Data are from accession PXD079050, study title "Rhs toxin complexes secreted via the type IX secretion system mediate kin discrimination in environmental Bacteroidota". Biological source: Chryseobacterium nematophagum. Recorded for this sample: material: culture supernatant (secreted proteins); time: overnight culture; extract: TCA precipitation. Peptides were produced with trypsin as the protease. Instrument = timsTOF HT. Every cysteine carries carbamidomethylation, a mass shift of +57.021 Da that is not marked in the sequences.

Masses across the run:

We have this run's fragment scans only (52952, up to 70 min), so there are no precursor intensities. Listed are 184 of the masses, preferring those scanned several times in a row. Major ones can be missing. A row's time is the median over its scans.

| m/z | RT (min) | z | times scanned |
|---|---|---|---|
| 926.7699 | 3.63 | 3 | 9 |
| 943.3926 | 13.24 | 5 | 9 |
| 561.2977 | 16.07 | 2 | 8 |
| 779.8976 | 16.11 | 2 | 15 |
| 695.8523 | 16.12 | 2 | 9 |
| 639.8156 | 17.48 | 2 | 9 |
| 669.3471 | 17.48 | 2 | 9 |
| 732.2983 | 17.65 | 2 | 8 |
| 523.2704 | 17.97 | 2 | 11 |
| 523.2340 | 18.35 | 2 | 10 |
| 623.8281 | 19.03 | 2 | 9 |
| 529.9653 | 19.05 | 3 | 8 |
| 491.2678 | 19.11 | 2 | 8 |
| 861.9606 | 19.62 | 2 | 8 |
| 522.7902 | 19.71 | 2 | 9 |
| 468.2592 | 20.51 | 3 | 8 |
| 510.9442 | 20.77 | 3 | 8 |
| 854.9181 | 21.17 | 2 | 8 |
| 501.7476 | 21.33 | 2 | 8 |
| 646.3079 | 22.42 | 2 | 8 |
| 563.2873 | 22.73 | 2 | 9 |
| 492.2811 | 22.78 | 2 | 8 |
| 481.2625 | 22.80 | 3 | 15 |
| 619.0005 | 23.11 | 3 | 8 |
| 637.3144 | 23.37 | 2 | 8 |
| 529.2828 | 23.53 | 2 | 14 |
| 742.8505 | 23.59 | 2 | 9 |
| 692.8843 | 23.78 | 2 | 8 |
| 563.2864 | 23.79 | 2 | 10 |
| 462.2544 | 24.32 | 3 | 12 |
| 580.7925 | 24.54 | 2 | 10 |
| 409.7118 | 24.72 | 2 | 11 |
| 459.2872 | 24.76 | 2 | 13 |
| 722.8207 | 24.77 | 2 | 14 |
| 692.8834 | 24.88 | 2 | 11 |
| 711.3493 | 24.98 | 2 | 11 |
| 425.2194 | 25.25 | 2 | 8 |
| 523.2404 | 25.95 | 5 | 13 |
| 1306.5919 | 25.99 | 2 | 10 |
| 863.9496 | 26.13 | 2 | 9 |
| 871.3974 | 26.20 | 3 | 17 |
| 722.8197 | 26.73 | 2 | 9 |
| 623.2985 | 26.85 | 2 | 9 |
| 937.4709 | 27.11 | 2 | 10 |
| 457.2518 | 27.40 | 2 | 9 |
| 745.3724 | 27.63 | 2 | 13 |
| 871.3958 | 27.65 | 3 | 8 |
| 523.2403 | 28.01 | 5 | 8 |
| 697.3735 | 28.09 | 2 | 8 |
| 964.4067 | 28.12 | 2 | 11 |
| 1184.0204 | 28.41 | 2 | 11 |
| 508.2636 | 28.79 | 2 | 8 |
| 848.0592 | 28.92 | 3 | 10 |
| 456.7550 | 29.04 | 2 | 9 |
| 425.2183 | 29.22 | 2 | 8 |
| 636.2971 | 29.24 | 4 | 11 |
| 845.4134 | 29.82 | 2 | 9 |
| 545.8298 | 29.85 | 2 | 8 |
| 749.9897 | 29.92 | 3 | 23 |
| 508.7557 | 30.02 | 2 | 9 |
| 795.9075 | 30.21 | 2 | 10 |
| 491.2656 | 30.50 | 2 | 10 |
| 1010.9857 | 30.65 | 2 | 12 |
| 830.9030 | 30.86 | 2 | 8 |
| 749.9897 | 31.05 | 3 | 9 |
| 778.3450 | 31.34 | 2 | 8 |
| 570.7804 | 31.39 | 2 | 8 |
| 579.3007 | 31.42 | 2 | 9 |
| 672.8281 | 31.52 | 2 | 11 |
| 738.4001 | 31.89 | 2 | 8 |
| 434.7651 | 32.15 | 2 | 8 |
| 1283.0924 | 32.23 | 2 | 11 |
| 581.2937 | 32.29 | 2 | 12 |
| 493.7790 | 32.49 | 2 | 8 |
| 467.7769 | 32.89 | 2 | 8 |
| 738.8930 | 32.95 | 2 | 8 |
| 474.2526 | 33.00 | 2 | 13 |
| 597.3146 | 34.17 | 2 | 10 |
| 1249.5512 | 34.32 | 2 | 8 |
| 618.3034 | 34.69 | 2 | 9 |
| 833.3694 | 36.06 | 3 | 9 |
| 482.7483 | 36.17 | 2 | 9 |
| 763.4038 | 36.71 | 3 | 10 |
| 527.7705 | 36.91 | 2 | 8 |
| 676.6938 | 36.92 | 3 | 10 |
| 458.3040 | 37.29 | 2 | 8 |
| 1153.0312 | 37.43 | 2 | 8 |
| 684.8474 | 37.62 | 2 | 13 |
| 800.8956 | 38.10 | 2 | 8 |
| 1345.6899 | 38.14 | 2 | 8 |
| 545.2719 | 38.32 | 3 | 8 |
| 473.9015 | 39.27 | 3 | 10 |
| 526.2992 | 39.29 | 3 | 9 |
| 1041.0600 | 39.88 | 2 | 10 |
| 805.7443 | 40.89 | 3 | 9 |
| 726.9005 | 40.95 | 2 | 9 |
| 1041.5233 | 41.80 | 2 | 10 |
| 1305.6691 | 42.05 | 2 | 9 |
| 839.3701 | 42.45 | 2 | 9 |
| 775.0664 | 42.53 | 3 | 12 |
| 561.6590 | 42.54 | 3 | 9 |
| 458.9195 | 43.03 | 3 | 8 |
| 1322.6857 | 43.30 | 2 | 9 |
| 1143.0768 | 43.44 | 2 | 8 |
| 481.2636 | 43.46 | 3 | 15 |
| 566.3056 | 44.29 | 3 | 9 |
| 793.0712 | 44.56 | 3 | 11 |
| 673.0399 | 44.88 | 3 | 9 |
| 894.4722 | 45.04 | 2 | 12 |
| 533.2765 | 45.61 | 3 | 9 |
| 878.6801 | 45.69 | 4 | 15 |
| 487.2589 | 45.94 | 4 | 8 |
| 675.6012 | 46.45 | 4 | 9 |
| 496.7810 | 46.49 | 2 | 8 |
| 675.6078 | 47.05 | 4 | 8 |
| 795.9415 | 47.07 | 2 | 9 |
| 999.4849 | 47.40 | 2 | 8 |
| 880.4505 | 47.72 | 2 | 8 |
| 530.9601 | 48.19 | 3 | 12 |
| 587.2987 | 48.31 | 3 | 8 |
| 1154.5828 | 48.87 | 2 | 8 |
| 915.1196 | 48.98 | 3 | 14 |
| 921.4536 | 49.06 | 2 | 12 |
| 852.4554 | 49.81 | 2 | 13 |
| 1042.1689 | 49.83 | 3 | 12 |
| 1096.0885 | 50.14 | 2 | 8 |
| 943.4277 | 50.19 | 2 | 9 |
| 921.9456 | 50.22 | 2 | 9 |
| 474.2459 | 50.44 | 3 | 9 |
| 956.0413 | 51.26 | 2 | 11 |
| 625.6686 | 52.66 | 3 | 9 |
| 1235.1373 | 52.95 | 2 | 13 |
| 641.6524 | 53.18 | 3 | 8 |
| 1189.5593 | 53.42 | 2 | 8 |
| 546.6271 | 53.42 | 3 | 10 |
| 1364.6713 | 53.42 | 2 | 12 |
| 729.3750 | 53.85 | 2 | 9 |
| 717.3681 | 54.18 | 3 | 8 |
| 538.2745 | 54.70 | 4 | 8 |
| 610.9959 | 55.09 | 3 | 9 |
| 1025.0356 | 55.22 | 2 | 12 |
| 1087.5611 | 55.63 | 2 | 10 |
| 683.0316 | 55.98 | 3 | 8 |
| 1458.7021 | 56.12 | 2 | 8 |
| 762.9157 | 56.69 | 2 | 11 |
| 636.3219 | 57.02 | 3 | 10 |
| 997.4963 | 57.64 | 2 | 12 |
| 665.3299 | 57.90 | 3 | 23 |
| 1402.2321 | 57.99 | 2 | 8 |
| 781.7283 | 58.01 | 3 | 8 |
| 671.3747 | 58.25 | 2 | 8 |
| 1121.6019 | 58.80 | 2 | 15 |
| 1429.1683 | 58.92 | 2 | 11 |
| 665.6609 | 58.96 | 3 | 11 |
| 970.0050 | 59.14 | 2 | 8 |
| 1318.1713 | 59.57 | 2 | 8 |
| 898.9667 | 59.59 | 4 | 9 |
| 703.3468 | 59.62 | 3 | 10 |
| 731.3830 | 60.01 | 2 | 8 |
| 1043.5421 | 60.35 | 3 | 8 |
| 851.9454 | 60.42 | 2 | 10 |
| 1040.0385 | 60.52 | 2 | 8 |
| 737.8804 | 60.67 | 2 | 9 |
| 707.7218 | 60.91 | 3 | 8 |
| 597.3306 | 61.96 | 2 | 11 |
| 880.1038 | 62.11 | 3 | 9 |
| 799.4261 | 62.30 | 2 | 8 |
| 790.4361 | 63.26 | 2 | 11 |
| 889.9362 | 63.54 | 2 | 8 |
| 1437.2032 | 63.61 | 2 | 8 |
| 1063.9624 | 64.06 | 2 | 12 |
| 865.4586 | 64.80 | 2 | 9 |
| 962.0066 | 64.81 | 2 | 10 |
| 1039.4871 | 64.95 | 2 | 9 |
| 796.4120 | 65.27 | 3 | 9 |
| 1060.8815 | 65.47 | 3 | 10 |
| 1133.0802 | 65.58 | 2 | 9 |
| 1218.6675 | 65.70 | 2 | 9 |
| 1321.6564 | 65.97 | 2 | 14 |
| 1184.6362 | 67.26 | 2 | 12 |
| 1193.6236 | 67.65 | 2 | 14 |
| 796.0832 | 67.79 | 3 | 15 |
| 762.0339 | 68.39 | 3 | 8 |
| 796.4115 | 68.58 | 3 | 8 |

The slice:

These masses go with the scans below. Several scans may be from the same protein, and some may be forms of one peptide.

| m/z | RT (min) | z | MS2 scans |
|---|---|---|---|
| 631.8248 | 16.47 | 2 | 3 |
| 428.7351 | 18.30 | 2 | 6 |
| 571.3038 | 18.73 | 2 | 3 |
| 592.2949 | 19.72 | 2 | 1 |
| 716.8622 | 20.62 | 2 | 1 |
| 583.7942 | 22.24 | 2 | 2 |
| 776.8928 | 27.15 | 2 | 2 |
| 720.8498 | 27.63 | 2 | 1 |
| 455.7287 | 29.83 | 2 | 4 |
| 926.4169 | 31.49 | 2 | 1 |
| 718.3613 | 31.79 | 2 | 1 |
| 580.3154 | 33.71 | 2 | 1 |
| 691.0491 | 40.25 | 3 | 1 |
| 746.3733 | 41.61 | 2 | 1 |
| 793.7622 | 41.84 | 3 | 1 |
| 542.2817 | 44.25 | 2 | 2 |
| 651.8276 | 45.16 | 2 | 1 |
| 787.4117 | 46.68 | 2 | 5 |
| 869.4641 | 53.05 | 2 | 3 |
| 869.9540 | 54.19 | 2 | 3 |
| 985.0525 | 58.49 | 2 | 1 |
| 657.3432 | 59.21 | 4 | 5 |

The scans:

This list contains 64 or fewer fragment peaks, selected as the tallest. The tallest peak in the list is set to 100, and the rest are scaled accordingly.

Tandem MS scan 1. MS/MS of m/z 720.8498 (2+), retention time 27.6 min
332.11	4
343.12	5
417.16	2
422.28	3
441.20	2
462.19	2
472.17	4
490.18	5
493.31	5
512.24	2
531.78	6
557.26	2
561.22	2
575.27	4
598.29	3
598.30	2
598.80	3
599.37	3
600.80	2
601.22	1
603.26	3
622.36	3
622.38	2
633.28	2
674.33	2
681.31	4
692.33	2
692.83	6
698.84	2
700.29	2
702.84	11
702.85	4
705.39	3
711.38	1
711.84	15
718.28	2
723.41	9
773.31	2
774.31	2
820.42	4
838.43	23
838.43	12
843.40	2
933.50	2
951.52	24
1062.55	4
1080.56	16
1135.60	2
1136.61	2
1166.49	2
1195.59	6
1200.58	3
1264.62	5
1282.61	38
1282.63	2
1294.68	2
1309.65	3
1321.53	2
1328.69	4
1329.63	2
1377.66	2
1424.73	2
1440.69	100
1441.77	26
Identified fragments: 422.28 is y3, 493.31 is y4, 622.36 is y5, 723.41 is y6, 838.43 is y7, 951.52 is y8, 1080.56 is y9, 1195.59 is y10, 598.29 is y10++, 1282.61 is y11, 692.33 is y12++, 490.18 is b5, 603.26 is b6, 718.28 is b7, 1166.49 is b11, 705.39 is y6-H2O, 820.42 is y7-H2O, 933.50 is y8-H2O, 1062.55 is y9-H2O, 531.78 is y9-H2O++, 1264.62 is y11-H2O, 343.12 is b4-H2O, 472.17 is b5-H2O, 700.29 is b7-H2O, 575.27 is a6, 711.84 is prec-H2O++, 1440.69 is prec, 332.11 is internal SDE, 417.16 is internal DTEA
Putative peptide: GTSDELDTEAFKK
P(correct): 99%

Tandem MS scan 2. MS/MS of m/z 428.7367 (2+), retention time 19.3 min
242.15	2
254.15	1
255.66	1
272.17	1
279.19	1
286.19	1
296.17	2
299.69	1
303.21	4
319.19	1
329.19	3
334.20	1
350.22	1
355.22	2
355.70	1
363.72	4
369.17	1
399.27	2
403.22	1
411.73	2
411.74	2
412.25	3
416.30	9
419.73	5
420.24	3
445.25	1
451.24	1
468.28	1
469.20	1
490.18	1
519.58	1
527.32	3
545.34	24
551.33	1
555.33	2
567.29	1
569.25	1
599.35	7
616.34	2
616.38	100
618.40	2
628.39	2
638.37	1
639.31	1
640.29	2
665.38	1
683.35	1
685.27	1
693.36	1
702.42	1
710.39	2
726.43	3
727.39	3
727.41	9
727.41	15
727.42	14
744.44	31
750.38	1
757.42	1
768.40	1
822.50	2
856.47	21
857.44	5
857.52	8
Identified fragments: nothing assigned
Putative peptide: unassigned

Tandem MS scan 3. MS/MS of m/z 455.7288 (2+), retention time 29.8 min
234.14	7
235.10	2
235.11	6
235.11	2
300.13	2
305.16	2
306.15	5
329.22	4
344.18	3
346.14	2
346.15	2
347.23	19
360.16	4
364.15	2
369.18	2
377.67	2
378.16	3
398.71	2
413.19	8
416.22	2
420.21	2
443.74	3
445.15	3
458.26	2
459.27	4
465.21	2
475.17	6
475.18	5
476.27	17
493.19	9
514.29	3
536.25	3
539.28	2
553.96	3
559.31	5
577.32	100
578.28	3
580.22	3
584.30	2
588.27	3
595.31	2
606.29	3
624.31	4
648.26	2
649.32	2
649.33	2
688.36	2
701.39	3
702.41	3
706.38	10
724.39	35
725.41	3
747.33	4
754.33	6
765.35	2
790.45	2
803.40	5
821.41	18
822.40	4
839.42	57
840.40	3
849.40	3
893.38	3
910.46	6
Identified fragments: nothing assigned
Putative peptide: unassigned

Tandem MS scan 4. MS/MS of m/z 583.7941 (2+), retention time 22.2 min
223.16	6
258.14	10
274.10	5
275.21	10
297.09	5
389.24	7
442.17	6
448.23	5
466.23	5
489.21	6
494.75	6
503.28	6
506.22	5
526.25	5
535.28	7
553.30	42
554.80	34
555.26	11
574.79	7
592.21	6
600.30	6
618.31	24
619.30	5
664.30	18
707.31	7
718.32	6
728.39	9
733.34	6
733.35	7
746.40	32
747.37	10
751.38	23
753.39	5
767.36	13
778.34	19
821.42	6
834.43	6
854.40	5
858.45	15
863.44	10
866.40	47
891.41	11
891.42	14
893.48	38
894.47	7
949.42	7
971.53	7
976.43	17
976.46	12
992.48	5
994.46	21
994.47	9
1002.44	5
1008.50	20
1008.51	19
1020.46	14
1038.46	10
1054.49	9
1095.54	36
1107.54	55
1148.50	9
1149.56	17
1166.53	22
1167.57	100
Identified fragments: 389.24 is y3, 503.28 is y4, 618.31 is y5, 746.40 is y6, 893.48 is y7, 1008.50 is y8, 1095.54 is y9, 274.10 is b3, 664.30 is b6, 778.34 is b7, 891.42 is b8, 1020.46 is b9, 258.14 is y2-H2O, 600.30 is y5-H2O, 728.39 is y6-H2O, 1002.44 is b9-H2O, 574.79 is prec-H2O++, 506.22 is internal DFKD
Putative peptide: ASDFKDNLEK
P(correct): 99%

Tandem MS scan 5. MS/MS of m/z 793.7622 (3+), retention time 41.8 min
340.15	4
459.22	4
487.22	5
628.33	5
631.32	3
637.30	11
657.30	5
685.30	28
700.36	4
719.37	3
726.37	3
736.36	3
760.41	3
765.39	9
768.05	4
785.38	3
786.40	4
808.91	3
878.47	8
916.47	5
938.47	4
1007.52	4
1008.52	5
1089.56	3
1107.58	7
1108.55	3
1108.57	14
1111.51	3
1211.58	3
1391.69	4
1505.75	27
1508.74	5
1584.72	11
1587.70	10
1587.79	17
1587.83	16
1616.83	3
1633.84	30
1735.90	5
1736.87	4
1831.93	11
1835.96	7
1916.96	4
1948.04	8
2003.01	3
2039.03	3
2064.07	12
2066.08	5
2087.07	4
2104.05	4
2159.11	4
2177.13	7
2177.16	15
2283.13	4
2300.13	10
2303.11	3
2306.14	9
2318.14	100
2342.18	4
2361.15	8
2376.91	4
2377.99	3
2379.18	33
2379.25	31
Identified fragments: 938.47 is y8, 1835.96 is y16, 2064.07 is y18, 2177.16 is y19, 2379.25 is prec
Putative peptide: TTIDLVNVKDDKVAVTM[Oxidation]EFPK
P(correct): 90%

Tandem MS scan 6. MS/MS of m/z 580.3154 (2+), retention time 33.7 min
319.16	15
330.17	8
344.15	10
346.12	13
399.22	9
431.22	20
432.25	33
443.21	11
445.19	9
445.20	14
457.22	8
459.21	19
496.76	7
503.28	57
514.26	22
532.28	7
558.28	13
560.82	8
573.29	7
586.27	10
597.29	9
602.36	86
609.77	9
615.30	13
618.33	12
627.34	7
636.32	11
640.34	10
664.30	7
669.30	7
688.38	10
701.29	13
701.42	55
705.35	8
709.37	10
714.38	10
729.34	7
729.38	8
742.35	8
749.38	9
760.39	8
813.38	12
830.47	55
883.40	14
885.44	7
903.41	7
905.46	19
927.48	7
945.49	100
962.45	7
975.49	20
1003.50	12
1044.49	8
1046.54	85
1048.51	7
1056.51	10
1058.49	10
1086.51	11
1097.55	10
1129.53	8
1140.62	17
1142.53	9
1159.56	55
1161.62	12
Identified fragments: 319.16 is y3, 432.25 is y4, 503.28 is y5, 602.36 is y6, 701.42 is y7, 830.47 is y8, 945.49 is y9, 1046.54 is y10, 330.17 is b3, 459.21 is b4, 558.28 is b5, 927.48 is y9-H2O, 431.22 is a4, 344.15 is internal DEV, 399.22 is internal EVVA, 445.20 is internal TDEV
Putative peptide: ITDEVVALDGK
P(correct): 99%

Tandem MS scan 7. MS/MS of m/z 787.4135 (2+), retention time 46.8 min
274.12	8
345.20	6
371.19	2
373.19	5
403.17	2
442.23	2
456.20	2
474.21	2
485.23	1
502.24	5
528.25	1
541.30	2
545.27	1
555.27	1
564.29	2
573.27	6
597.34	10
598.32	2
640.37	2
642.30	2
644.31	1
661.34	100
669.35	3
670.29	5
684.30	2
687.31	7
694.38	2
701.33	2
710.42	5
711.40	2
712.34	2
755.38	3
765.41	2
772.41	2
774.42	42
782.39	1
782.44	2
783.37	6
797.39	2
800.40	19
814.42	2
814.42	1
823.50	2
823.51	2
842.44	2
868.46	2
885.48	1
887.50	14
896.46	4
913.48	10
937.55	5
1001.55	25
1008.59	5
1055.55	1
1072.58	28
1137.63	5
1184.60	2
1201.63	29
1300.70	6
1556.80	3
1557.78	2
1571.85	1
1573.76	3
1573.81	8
Identified fragments: 661.34 is y5, 774.42 is y6, 1072.58 is y10, 1300.70 is y12, 274.12 is b2, 502.24 is b4, 800.40 is b8, 913.48 is b9, 644.31 is y5-NH3, 814.42 is y7-NH3, 1055.55 is y10-NH3, 782.39 is b8-H2O, 772.41 is a8, 885.48 is a9, 1573.81 is prec
Putative peptide: LCLDGIAGIYFGFK
P(correct): 80%
Next best: LCLDGIGAIYFGFK, 5%
The peaks leave doubt about the order of one residue pair.

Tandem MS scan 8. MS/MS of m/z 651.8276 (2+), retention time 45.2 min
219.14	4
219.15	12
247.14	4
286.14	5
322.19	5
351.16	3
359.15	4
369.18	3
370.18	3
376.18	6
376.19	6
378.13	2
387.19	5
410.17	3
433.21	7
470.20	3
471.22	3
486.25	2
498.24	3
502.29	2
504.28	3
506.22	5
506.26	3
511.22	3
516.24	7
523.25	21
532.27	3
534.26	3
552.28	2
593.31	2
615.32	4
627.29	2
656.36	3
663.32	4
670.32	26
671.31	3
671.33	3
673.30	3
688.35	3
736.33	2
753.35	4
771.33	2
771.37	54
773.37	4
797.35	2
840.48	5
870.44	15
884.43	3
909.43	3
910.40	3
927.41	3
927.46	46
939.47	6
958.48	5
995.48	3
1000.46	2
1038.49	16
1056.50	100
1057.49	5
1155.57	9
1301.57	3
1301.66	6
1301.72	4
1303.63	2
Identified fragments: 376.18 is y3, 523.25 is y4, 670.32 is y5, 771.37 is y6, 870.44 is y7, 1056.50 is y9, 1155.57 is y10, 247.14 is b2, 376.19 is b3, 433.21 is b4, 532.27 is b5, 927.46 is b8, 359.15 is y3-NH3, 506.22 is y4-NH3, 753.35 is y6-H2O, 1038.49 is y9-H2O, 615.32 is b6-H2O, 219.15 is a2, 504.28 is a5, 410.17 is internal FFD, 511.22 is internal TFFD
Putative peptide: FVEGVTFFDNK
P(correct): 99%

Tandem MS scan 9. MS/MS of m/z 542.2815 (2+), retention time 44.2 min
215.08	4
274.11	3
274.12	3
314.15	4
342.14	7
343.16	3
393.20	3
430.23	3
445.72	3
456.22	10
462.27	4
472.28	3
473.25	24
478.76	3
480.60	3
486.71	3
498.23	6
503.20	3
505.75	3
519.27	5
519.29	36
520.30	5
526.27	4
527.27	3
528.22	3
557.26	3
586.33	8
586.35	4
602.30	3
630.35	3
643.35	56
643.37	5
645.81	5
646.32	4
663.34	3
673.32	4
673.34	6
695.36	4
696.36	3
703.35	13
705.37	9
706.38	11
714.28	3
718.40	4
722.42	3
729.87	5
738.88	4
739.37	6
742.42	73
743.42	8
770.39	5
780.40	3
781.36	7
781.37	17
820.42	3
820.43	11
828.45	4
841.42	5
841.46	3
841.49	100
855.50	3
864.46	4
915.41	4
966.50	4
Identified fragments: nothing assigned
Putative peptide: unidentified

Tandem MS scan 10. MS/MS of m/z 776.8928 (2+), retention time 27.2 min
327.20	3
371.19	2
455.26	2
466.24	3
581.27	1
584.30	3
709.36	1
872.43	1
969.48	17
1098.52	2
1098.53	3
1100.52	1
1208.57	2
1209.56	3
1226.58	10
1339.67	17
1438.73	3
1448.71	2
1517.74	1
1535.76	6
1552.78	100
Identified fragments: 466.24 is y3, 581.27 is y4, 709.36 is y5, 872.43 is y6, 969.48 is y7, 1098.52 is y8, 1226.58 is y9, 1339.67 is y10, 1438.73 is y11, 327.20 is b3, 455.26 is b4, 584.30 is b5, 1208.57 is y9-H2O, 1209.56 is y9-NH3, 1552.78 is prec, 371.19 is internal LQE
Putative peptide: NVLQEPYKDQYR
P(correct): 99%

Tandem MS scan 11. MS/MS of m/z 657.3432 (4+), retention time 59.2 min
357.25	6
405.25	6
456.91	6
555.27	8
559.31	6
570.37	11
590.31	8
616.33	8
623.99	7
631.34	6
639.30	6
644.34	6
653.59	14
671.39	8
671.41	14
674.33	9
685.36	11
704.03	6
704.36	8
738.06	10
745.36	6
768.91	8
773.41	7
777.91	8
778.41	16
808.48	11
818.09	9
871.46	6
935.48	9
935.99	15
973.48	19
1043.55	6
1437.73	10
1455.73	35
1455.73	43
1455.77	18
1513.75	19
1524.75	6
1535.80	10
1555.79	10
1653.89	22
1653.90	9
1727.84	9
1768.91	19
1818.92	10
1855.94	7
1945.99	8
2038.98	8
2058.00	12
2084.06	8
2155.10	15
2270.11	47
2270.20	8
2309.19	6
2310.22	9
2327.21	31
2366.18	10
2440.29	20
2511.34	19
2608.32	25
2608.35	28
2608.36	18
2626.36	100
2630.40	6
Identified fragments: 357.25 is y3, 570.37 is y5, 671.41 is y6, 808.48 is y7, 616.33 is y10++, 456.91 is y11+++, 1455.73 is y12, 777.91 is y13++, 1653.89 is y14, 1768.91 is y15, 590.31 is y15+++, 935.48 is y16++, 623.99 is y16+++, 2084.06 is y18, 738.06 is y19+++, 2327.21 is y20, 2440.29 is y21, 2511.34 is y22, 644.34 is b6, 973.48 is b9, 1524.75 is b14, 1818.92 is b16, 2270.11 is b20, 1437.73 is y12-H2O, 768.91 is y13-H2O++, 2309.19 is y20-H2O, 2038.98 is b18-H2O, 2626.36 is prec, 935.99 is y16++ iso1
Putative peptide: DAIDKTITDVVSHEFFHTVNPLK
P(correct): 99%

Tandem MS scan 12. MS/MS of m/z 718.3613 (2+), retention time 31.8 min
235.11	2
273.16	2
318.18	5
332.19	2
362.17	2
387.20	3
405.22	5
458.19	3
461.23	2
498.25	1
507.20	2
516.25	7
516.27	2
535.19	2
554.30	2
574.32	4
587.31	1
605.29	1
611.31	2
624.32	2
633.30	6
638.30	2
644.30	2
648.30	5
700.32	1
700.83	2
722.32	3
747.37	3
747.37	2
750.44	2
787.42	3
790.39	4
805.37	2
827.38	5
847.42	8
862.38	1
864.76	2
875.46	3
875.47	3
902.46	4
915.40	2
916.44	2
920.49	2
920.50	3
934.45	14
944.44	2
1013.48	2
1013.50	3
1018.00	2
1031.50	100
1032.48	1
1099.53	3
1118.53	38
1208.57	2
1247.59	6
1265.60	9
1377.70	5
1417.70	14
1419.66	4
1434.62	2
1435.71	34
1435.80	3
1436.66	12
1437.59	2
Identified fragments: 332.19 is y3, 461.23 is y4, 574.32 is y5, 790.39 is y7, 847.42 is y8, 934.45 is y9, 1031.50 is y10, 516.25 is y10++, 1118.53 is y11, 1265.60 is y12, 633.30 is y12++, 318.18 is b3, 405.22 is b4, 747.37 is b8, 862.38 is b9, 916.44 is y9-H2O, 1013.48 is y10-H2O, 1247.59 is y12-H2O, 387.20 is b4-H2O, 1435.71 is prec, 235.11 is internal FS, 458.19 is internal PSGTD
Putative peptide: AVFSPSGTDIEQGK
P(correct): 99%

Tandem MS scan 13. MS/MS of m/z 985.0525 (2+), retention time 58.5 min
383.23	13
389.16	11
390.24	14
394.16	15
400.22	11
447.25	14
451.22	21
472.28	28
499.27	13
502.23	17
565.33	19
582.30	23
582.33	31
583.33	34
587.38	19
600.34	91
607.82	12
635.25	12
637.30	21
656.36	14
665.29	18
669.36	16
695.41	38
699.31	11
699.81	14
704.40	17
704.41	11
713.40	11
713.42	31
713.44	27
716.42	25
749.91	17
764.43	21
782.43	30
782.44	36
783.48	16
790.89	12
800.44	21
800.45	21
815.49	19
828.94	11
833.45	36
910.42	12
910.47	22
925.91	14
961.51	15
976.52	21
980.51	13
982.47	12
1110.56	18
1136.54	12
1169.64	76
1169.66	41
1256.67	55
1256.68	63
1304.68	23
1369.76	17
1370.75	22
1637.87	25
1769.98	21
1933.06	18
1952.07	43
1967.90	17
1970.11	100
Identified fragments: 587.38 is y5, 716.42 is y6, 815.49 is y7, 1169.64 is y10, 1256.67 is y11, 1369.76 is y12, 472.28 is b5, 600.34 is b6, 713.42 is b7, 800.45 is b8, 1637.87 is y15-H2O, 383.23 is b4-H2O, 582.33 is b6-H2O, 695.41 is b7-H2O, 782.44 is b8-H2O, 976.52 is prec-NH3++, 400.22 is internal LSAQ, 1370.75 is y12 iso1
Putative peptide: ISLSAQLSPQEVEDLVIK
P(correct): 90%

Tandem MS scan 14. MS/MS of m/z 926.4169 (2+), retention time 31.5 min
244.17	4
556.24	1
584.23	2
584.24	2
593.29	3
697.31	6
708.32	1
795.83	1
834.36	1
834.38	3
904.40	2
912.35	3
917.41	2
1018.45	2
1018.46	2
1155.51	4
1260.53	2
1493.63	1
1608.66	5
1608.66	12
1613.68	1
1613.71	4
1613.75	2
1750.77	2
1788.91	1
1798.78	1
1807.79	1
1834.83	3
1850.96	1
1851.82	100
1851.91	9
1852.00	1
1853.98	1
Identified fragments: 244.17 is y2, 593.29 is y5, 708.32 is y6, 1018.45 is y8, 1155.51 is y9, 1613.71 is y13, 1750.77 is y14, 584.23 is b5, 697.31 is b6, 834.38 is b7, 1493.63 is b12, 1608.66 is b13, 795.83 is b13-H2O++, 556.24 is a5, 917.41 is prec-H2O++, 1851.82 is prec
Putative peptide: THSEEIHYFDYADPK
P(correct): 99%

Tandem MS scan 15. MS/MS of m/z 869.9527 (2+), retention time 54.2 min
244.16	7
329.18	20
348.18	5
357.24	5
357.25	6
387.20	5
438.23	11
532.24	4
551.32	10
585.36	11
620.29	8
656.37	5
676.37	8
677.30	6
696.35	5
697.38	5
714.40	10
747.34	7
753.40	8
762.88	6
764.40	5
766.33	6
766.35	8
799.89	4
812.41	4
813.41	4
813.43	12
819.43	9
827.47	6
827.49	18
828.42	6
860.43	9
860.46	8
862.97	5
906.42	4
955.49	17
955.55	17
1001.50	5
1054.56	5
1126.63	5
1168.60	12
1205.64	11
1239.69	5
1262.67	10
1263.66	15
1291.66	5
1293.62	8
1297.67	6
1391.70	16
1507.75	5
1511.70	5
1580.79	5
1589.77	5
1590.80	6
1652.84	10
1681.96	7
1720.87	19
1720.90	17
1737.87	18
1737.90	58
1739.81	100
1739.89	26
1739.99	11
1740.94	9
Identified fragments: 438.23 is y4, 551.32 is y5, 955.49 is y8, 1054.56 is y9, 1168.60 is y10, 762.88 is y13++, 819.43 is y14++, 329.18 is b3, 1507.75 is y13-NH3
Putative peptide: TINIQ[Deamidated]NVQEFIGYAK
P(correct): 80%

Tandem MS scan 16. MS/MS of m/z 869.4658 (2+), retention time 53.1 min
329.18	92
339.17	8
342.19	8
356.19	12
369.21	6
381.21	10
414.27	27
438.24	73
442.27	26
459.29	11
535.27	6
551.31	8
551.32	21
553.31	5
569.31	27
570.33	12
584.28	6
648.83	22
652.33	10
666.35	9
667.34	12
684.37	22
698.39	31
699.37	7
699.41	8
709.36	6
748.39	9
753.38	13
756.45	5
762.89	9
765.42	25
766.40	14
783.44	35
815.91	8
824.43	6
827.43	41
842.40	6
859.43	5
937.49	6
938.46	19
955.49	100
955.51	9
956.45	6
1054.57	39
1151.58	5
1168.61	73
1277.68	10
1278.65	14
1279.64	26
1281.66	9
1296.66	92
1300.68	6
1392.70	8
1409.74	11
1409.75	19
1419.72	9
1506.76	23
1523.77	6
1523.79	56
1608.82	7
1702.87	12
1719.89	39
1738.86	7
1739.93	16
Identified fragments: 381.21 is y3, 438.24 is y4, 551.32 is y5, 698.39 is y6, 827.43 is y7, 955.49 is y8, 1054.57 is y9, 1168.61 is y10, 1296.66 is y11, 648.83 is y11++, 1409.74 is y12, 1523.79 is y13, 329.18 is b3, 442.27 is b4, 570.33 is b5, 684.37 is b6, 783.44 is b7, 1300.68 is b11, 937.49 is y8-H2O, 938.46 is y8-NH3, 1151.58 is y10-NH3, 1278.65 is y11-H2O, 1279.64 is y11-NH3, 1392.70 is y12-NH3, 1506.76 is y13-NH3, 753.38 is y13-H2O++, 666.35 is b6-H2O, 667.34 is b6-NH3, 765.42 is b7-H2O, 766.40 is b7-NH3, 414.27 is a4, 356.19 is internal NIQ
Putative peptide: TINIQNVQEFIGYAK
P(correct): 99%

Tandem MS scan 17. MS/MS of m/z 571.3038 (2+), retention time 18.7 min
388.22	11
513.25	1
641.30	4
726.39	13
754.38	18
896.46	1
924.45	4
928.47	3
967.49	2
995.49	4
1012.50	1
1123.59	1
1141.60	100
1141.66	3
Identified fragments: nothing assigned
Putative peptide: no peptide assigned

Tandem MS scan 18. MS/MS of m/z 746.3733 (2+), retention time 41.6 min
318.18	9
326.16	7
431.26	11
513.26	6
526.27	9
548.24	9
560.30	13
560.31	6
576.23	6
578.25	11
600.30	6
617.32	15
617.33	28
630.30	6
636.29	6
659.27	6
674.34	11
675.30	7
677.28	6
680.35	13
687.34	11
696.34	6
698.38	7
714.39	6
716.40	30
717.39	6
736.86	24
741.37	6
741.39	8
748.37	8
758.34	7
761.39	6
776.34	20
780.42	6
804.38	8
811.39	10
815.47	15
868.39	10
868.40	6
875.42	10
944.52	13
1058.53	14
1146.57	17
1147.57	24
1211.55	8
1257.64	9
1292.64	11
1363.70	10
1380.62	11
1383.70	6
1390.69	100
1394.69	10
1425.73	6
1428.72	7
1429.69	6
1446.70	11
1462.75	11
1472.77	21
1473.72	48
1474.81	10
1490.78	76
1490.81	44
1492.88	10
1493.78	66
Identified fragments: nothing assigned
Putative peptide: no peptide assigned

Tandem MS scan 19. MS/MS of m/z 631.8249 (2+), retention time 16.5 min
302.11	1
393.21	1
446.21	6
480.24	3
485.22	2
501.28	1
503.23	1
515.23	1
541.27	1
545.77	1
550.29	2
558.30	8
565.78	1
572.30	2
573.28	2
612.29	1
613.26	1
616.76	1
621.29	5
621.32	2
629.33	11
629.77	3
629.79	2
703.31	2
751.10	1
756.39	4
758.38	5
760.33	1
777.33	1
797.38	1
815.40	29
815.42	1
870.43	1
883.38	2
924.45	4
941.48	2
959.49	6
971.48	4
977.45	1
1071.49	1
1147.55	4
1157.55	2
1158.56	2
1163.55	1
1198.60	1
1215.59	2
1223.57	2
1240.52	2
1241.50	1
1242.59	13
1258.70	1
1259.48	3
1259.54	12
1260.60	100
Identified fragments: 572.30 is y5, 756.39 is y7, 870.43 is y8, 971.48 is y9, 550.29 is y10++, 393.21 is b3
Putative peptide: YKTNPSPAEQK
P(correct): 90%

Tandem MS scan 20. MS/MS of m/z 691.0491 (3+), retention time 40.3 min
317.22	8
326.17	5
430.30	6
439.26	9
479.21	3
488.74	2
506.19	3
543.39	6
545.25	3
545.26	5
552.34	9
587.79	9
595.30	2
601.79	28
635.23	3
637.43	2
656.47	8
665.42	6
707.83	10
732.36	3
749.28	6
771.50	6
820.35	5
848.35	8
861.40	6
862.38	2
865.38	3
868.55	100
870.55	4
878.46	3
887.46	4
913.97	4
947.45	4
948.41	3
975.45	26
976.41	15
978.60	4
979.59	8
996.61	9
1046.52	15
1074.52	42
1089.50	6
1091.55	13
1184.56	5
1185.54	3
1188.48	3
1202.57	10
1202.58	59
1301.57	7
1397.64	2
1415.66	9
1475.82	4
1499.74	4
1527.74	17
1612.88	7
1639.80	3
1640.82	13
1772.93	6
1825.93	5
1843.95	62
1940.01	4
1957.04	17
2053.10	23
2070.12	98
Identified fragments: nothing assigned
Putative peptide: no peptide assigned
A peptide near this m/z would explain some peaks: LIACHHENVQPDILILGK (3+, m/z 690.71): 317.22 is y3, 430.30 is y4, 595.30 is b5, 656.47 is y6, 732.36 is b6, 771.50 is y7, 861.40 is b7, 868.55 is y8, 975.45 is b8, 996.61 is y9, 1074.52 is b9, 1202.57 is b10, 1475.82 is y13, 1527.74 is b13, 1612.88 is y14, 1640.82 is b14, 1843.95 is y16, 1957.04 is y17

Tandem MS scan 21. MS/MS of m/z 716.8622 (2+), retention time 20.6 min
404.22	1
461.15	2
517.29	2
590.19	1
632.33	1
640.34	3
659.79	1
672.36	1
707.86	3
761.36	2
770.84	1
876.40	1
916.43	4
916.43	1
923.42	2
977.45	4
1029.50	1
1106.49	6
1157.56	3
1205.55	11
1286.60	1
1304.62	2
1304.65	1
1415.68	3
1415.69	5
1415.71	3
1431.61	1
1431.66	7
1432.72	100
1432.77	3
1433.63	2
Identified fragments: 404.22 is y3, 517.29 is y4, 632.33 is y5, 761.36 is y6, 876.40 is y7, 977.45 is y8, 1106.49 is y9, 1205.55 is y10, 1304.62 is y11, 672.36 is b6, 916.43 is b8, 1029.50 is b9, 1157.56 is b10, 1286.60 is b11, 707.86 is prec-H2O++, 1432.72 is prec, 461.15 is internal TDED
Putative peptide: KVVETDEDIQEK
P(correct): 99%

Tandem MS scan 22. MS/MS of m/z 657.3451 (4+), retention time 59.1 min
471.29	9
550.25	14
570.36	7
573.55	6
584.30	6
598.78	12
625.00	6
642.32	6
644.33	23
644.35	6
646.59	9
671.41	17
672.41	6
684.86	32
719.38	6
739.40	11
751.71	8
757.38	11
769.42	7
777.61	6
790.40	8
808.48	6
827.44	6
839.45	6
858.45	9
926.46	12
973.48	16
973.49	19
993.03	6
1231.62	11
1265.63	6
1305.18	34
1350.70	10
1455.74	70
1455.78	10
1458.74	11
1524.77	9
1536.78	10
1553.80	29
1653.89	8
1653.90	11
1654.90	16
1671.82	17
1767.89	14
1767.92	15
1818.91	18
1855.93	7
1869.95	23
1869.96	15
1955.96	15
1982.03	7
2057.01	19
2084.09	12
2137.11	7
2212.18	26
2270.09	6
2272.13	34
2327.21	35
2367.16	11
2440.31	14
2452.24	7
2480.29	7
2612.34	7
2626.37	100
The same precursor as scan 11 and at about the same time. Shared peaks include that scan's y5, y6, y7, y12, y14, y18, y20 and y21.
Identified fragments: 471.29 is y4, 570.36 is y5, 671.41 is y6, 808.48 is y7, 1231.62 is y10, 684.86 is y11++, 1455.74 is y12, 1653.89 is y14, 827.44 is y14++, 1869.95 is y16, 2084.09 is y18, 2212.18 is y19, 2327.21 is y20, 2440.31 is y21, 644.33 is b6, 858.45 is b8, 973.48 is b9, 1524.77 is b14, 1671.82 is b15, 1818.91 is b16, 1955.96 is b17, 2057.01 is b18, 2270.09 is b20, 757.38 is b20+++, 2367.16 is b21, 2480.29 is b22, 1350.70 is y11-H2O, 1536.78 is y13-H2O, 926.46 is y16-H2O++, 739.40 is b7-H2O, 2452.24 is a22, 2626.37 is prec
Putative peptide: DAIDKTITDVVSHEFFHTVNPLK
P(correct): 99%

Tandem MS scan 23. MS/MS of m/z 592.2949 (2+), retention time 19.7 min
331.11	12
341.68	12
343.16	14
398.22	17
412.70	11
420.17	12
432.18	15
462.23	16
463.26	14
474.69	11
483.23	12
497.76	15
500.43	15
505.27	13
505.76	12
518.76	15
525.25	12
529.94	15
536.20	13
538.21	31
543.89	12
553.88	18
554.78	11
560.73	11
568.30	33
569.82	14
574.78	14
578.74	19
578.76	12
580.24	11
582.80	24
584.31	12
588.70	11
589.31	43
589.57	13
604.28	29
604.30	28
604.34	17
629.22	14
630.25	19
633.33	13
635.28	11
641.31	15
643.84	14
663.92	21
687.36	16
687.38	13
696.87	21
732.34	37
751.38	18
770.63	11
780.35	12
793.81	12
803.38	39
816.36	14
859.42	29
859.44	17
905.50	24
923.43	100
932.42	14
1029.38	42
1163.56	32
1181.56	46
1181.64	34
Identified fragments: 604.34 is y5, 751.38 is y6, 923.43 is y8, 518.76 is y9++, 580.24 is b5, 687.38 is y6-CH4SO
Putative peptide: FLGDM[Oxidation]NTNKK
P(correct): 90%

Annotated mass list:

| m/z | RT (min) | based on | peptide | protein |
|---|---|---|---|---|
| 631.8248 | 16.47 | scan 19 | YKTNPSPAEQK | Peptidase M61 (A0A3M7LA91) |
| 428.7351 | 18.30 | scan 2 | unassigned | - |
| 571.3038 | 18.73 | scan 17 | unassigned | - |
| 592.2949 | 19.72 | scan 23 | FLGDM[Oxidation]NTNKK | Peptidase M61 (A0A3M7LA91) |
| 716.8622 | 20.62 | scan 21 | KVVETDEDIQEK | leuS |
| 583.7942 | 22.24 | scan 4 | ASDFKDNLEK | Peptidase M61 (A0A3M7LA91) |
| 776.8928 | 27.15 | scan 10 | NVLQEPYKDQYR | Peptidase M61 (A0A3M7LA91) |
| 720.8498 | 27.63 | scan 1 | GTSDELDTEAFKK | leuS |
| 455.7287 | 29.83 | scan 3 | unassigned | - |
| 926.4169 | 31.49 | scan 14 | THSEEIHYFDYADPK | Peptidase M61 (A0A3M7LA91) |
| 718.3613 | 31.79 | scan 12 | AVFSPSGTDIEQGK | Peptidase M61 (A0A3M7LA91) |
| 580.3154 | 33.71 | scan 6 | ITDEVVALDGK | Peptidase M61 (A0A3M7LA91) |
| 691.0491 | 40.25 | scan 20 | unassigned | - |
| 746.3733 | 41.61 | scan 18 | unassigned | - |
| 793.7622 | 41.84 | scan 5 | TTIDLVNVKDDKVAVTM[Oxidation]EFPK | Peptidase M61 (A0A3M7LA91) |
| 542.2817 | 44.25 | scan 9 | unassigned | - |
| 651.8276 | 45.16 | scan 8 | FVEGVTFFDNK | Peptidase M61 (A0A3M7LA91) |
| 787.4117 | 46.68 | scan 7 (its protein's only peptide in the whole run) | LCLDGIAGIYFGFK (uncertain) | Glycosyltransferase family 2 protein (A0A3M7L8K9), if the peptide is right (rests on one peptide) |
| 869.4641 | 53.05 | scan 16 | TINIQNVQEFIGYAK | Peptidase M61 (A0A3M7LA91) |
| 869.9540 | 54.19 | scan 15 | TINIQ[Deamidated]NVQEFIGYAK (uncertain) | Peptidase M61 (A0A3M7LA91), if the peptide is right |
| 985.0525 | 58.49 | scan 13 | ISLSAQLSPQEVEDLVIK | leuS |
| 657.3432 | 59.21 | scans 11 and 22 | DAIDKTITDVVSHEFFHTVNPLK | Peptidase M61 (A0A3M7LA91) |

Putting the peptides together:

- Scans 1, 13 and 21: 3 peptides of Leucine--tRNA ligase (leuS, A0A3M7L694). These scans cover residues 415-426, 675-687 and 892-909 of its 937 residues.
- Scans 4, 5, 6, 8, 10, 11, 12, 14, 16, 19, 22 and 23: 11 peptides of Peptidase M61 (D1632_12180, A0A3M7LA91). These scans cover residues 23-43, 69-79, 123-136, 228-237, 245-254, 292-329, 386-397, 532-557 and 598-608 of its 618 residues. Scan 15 may belong here too.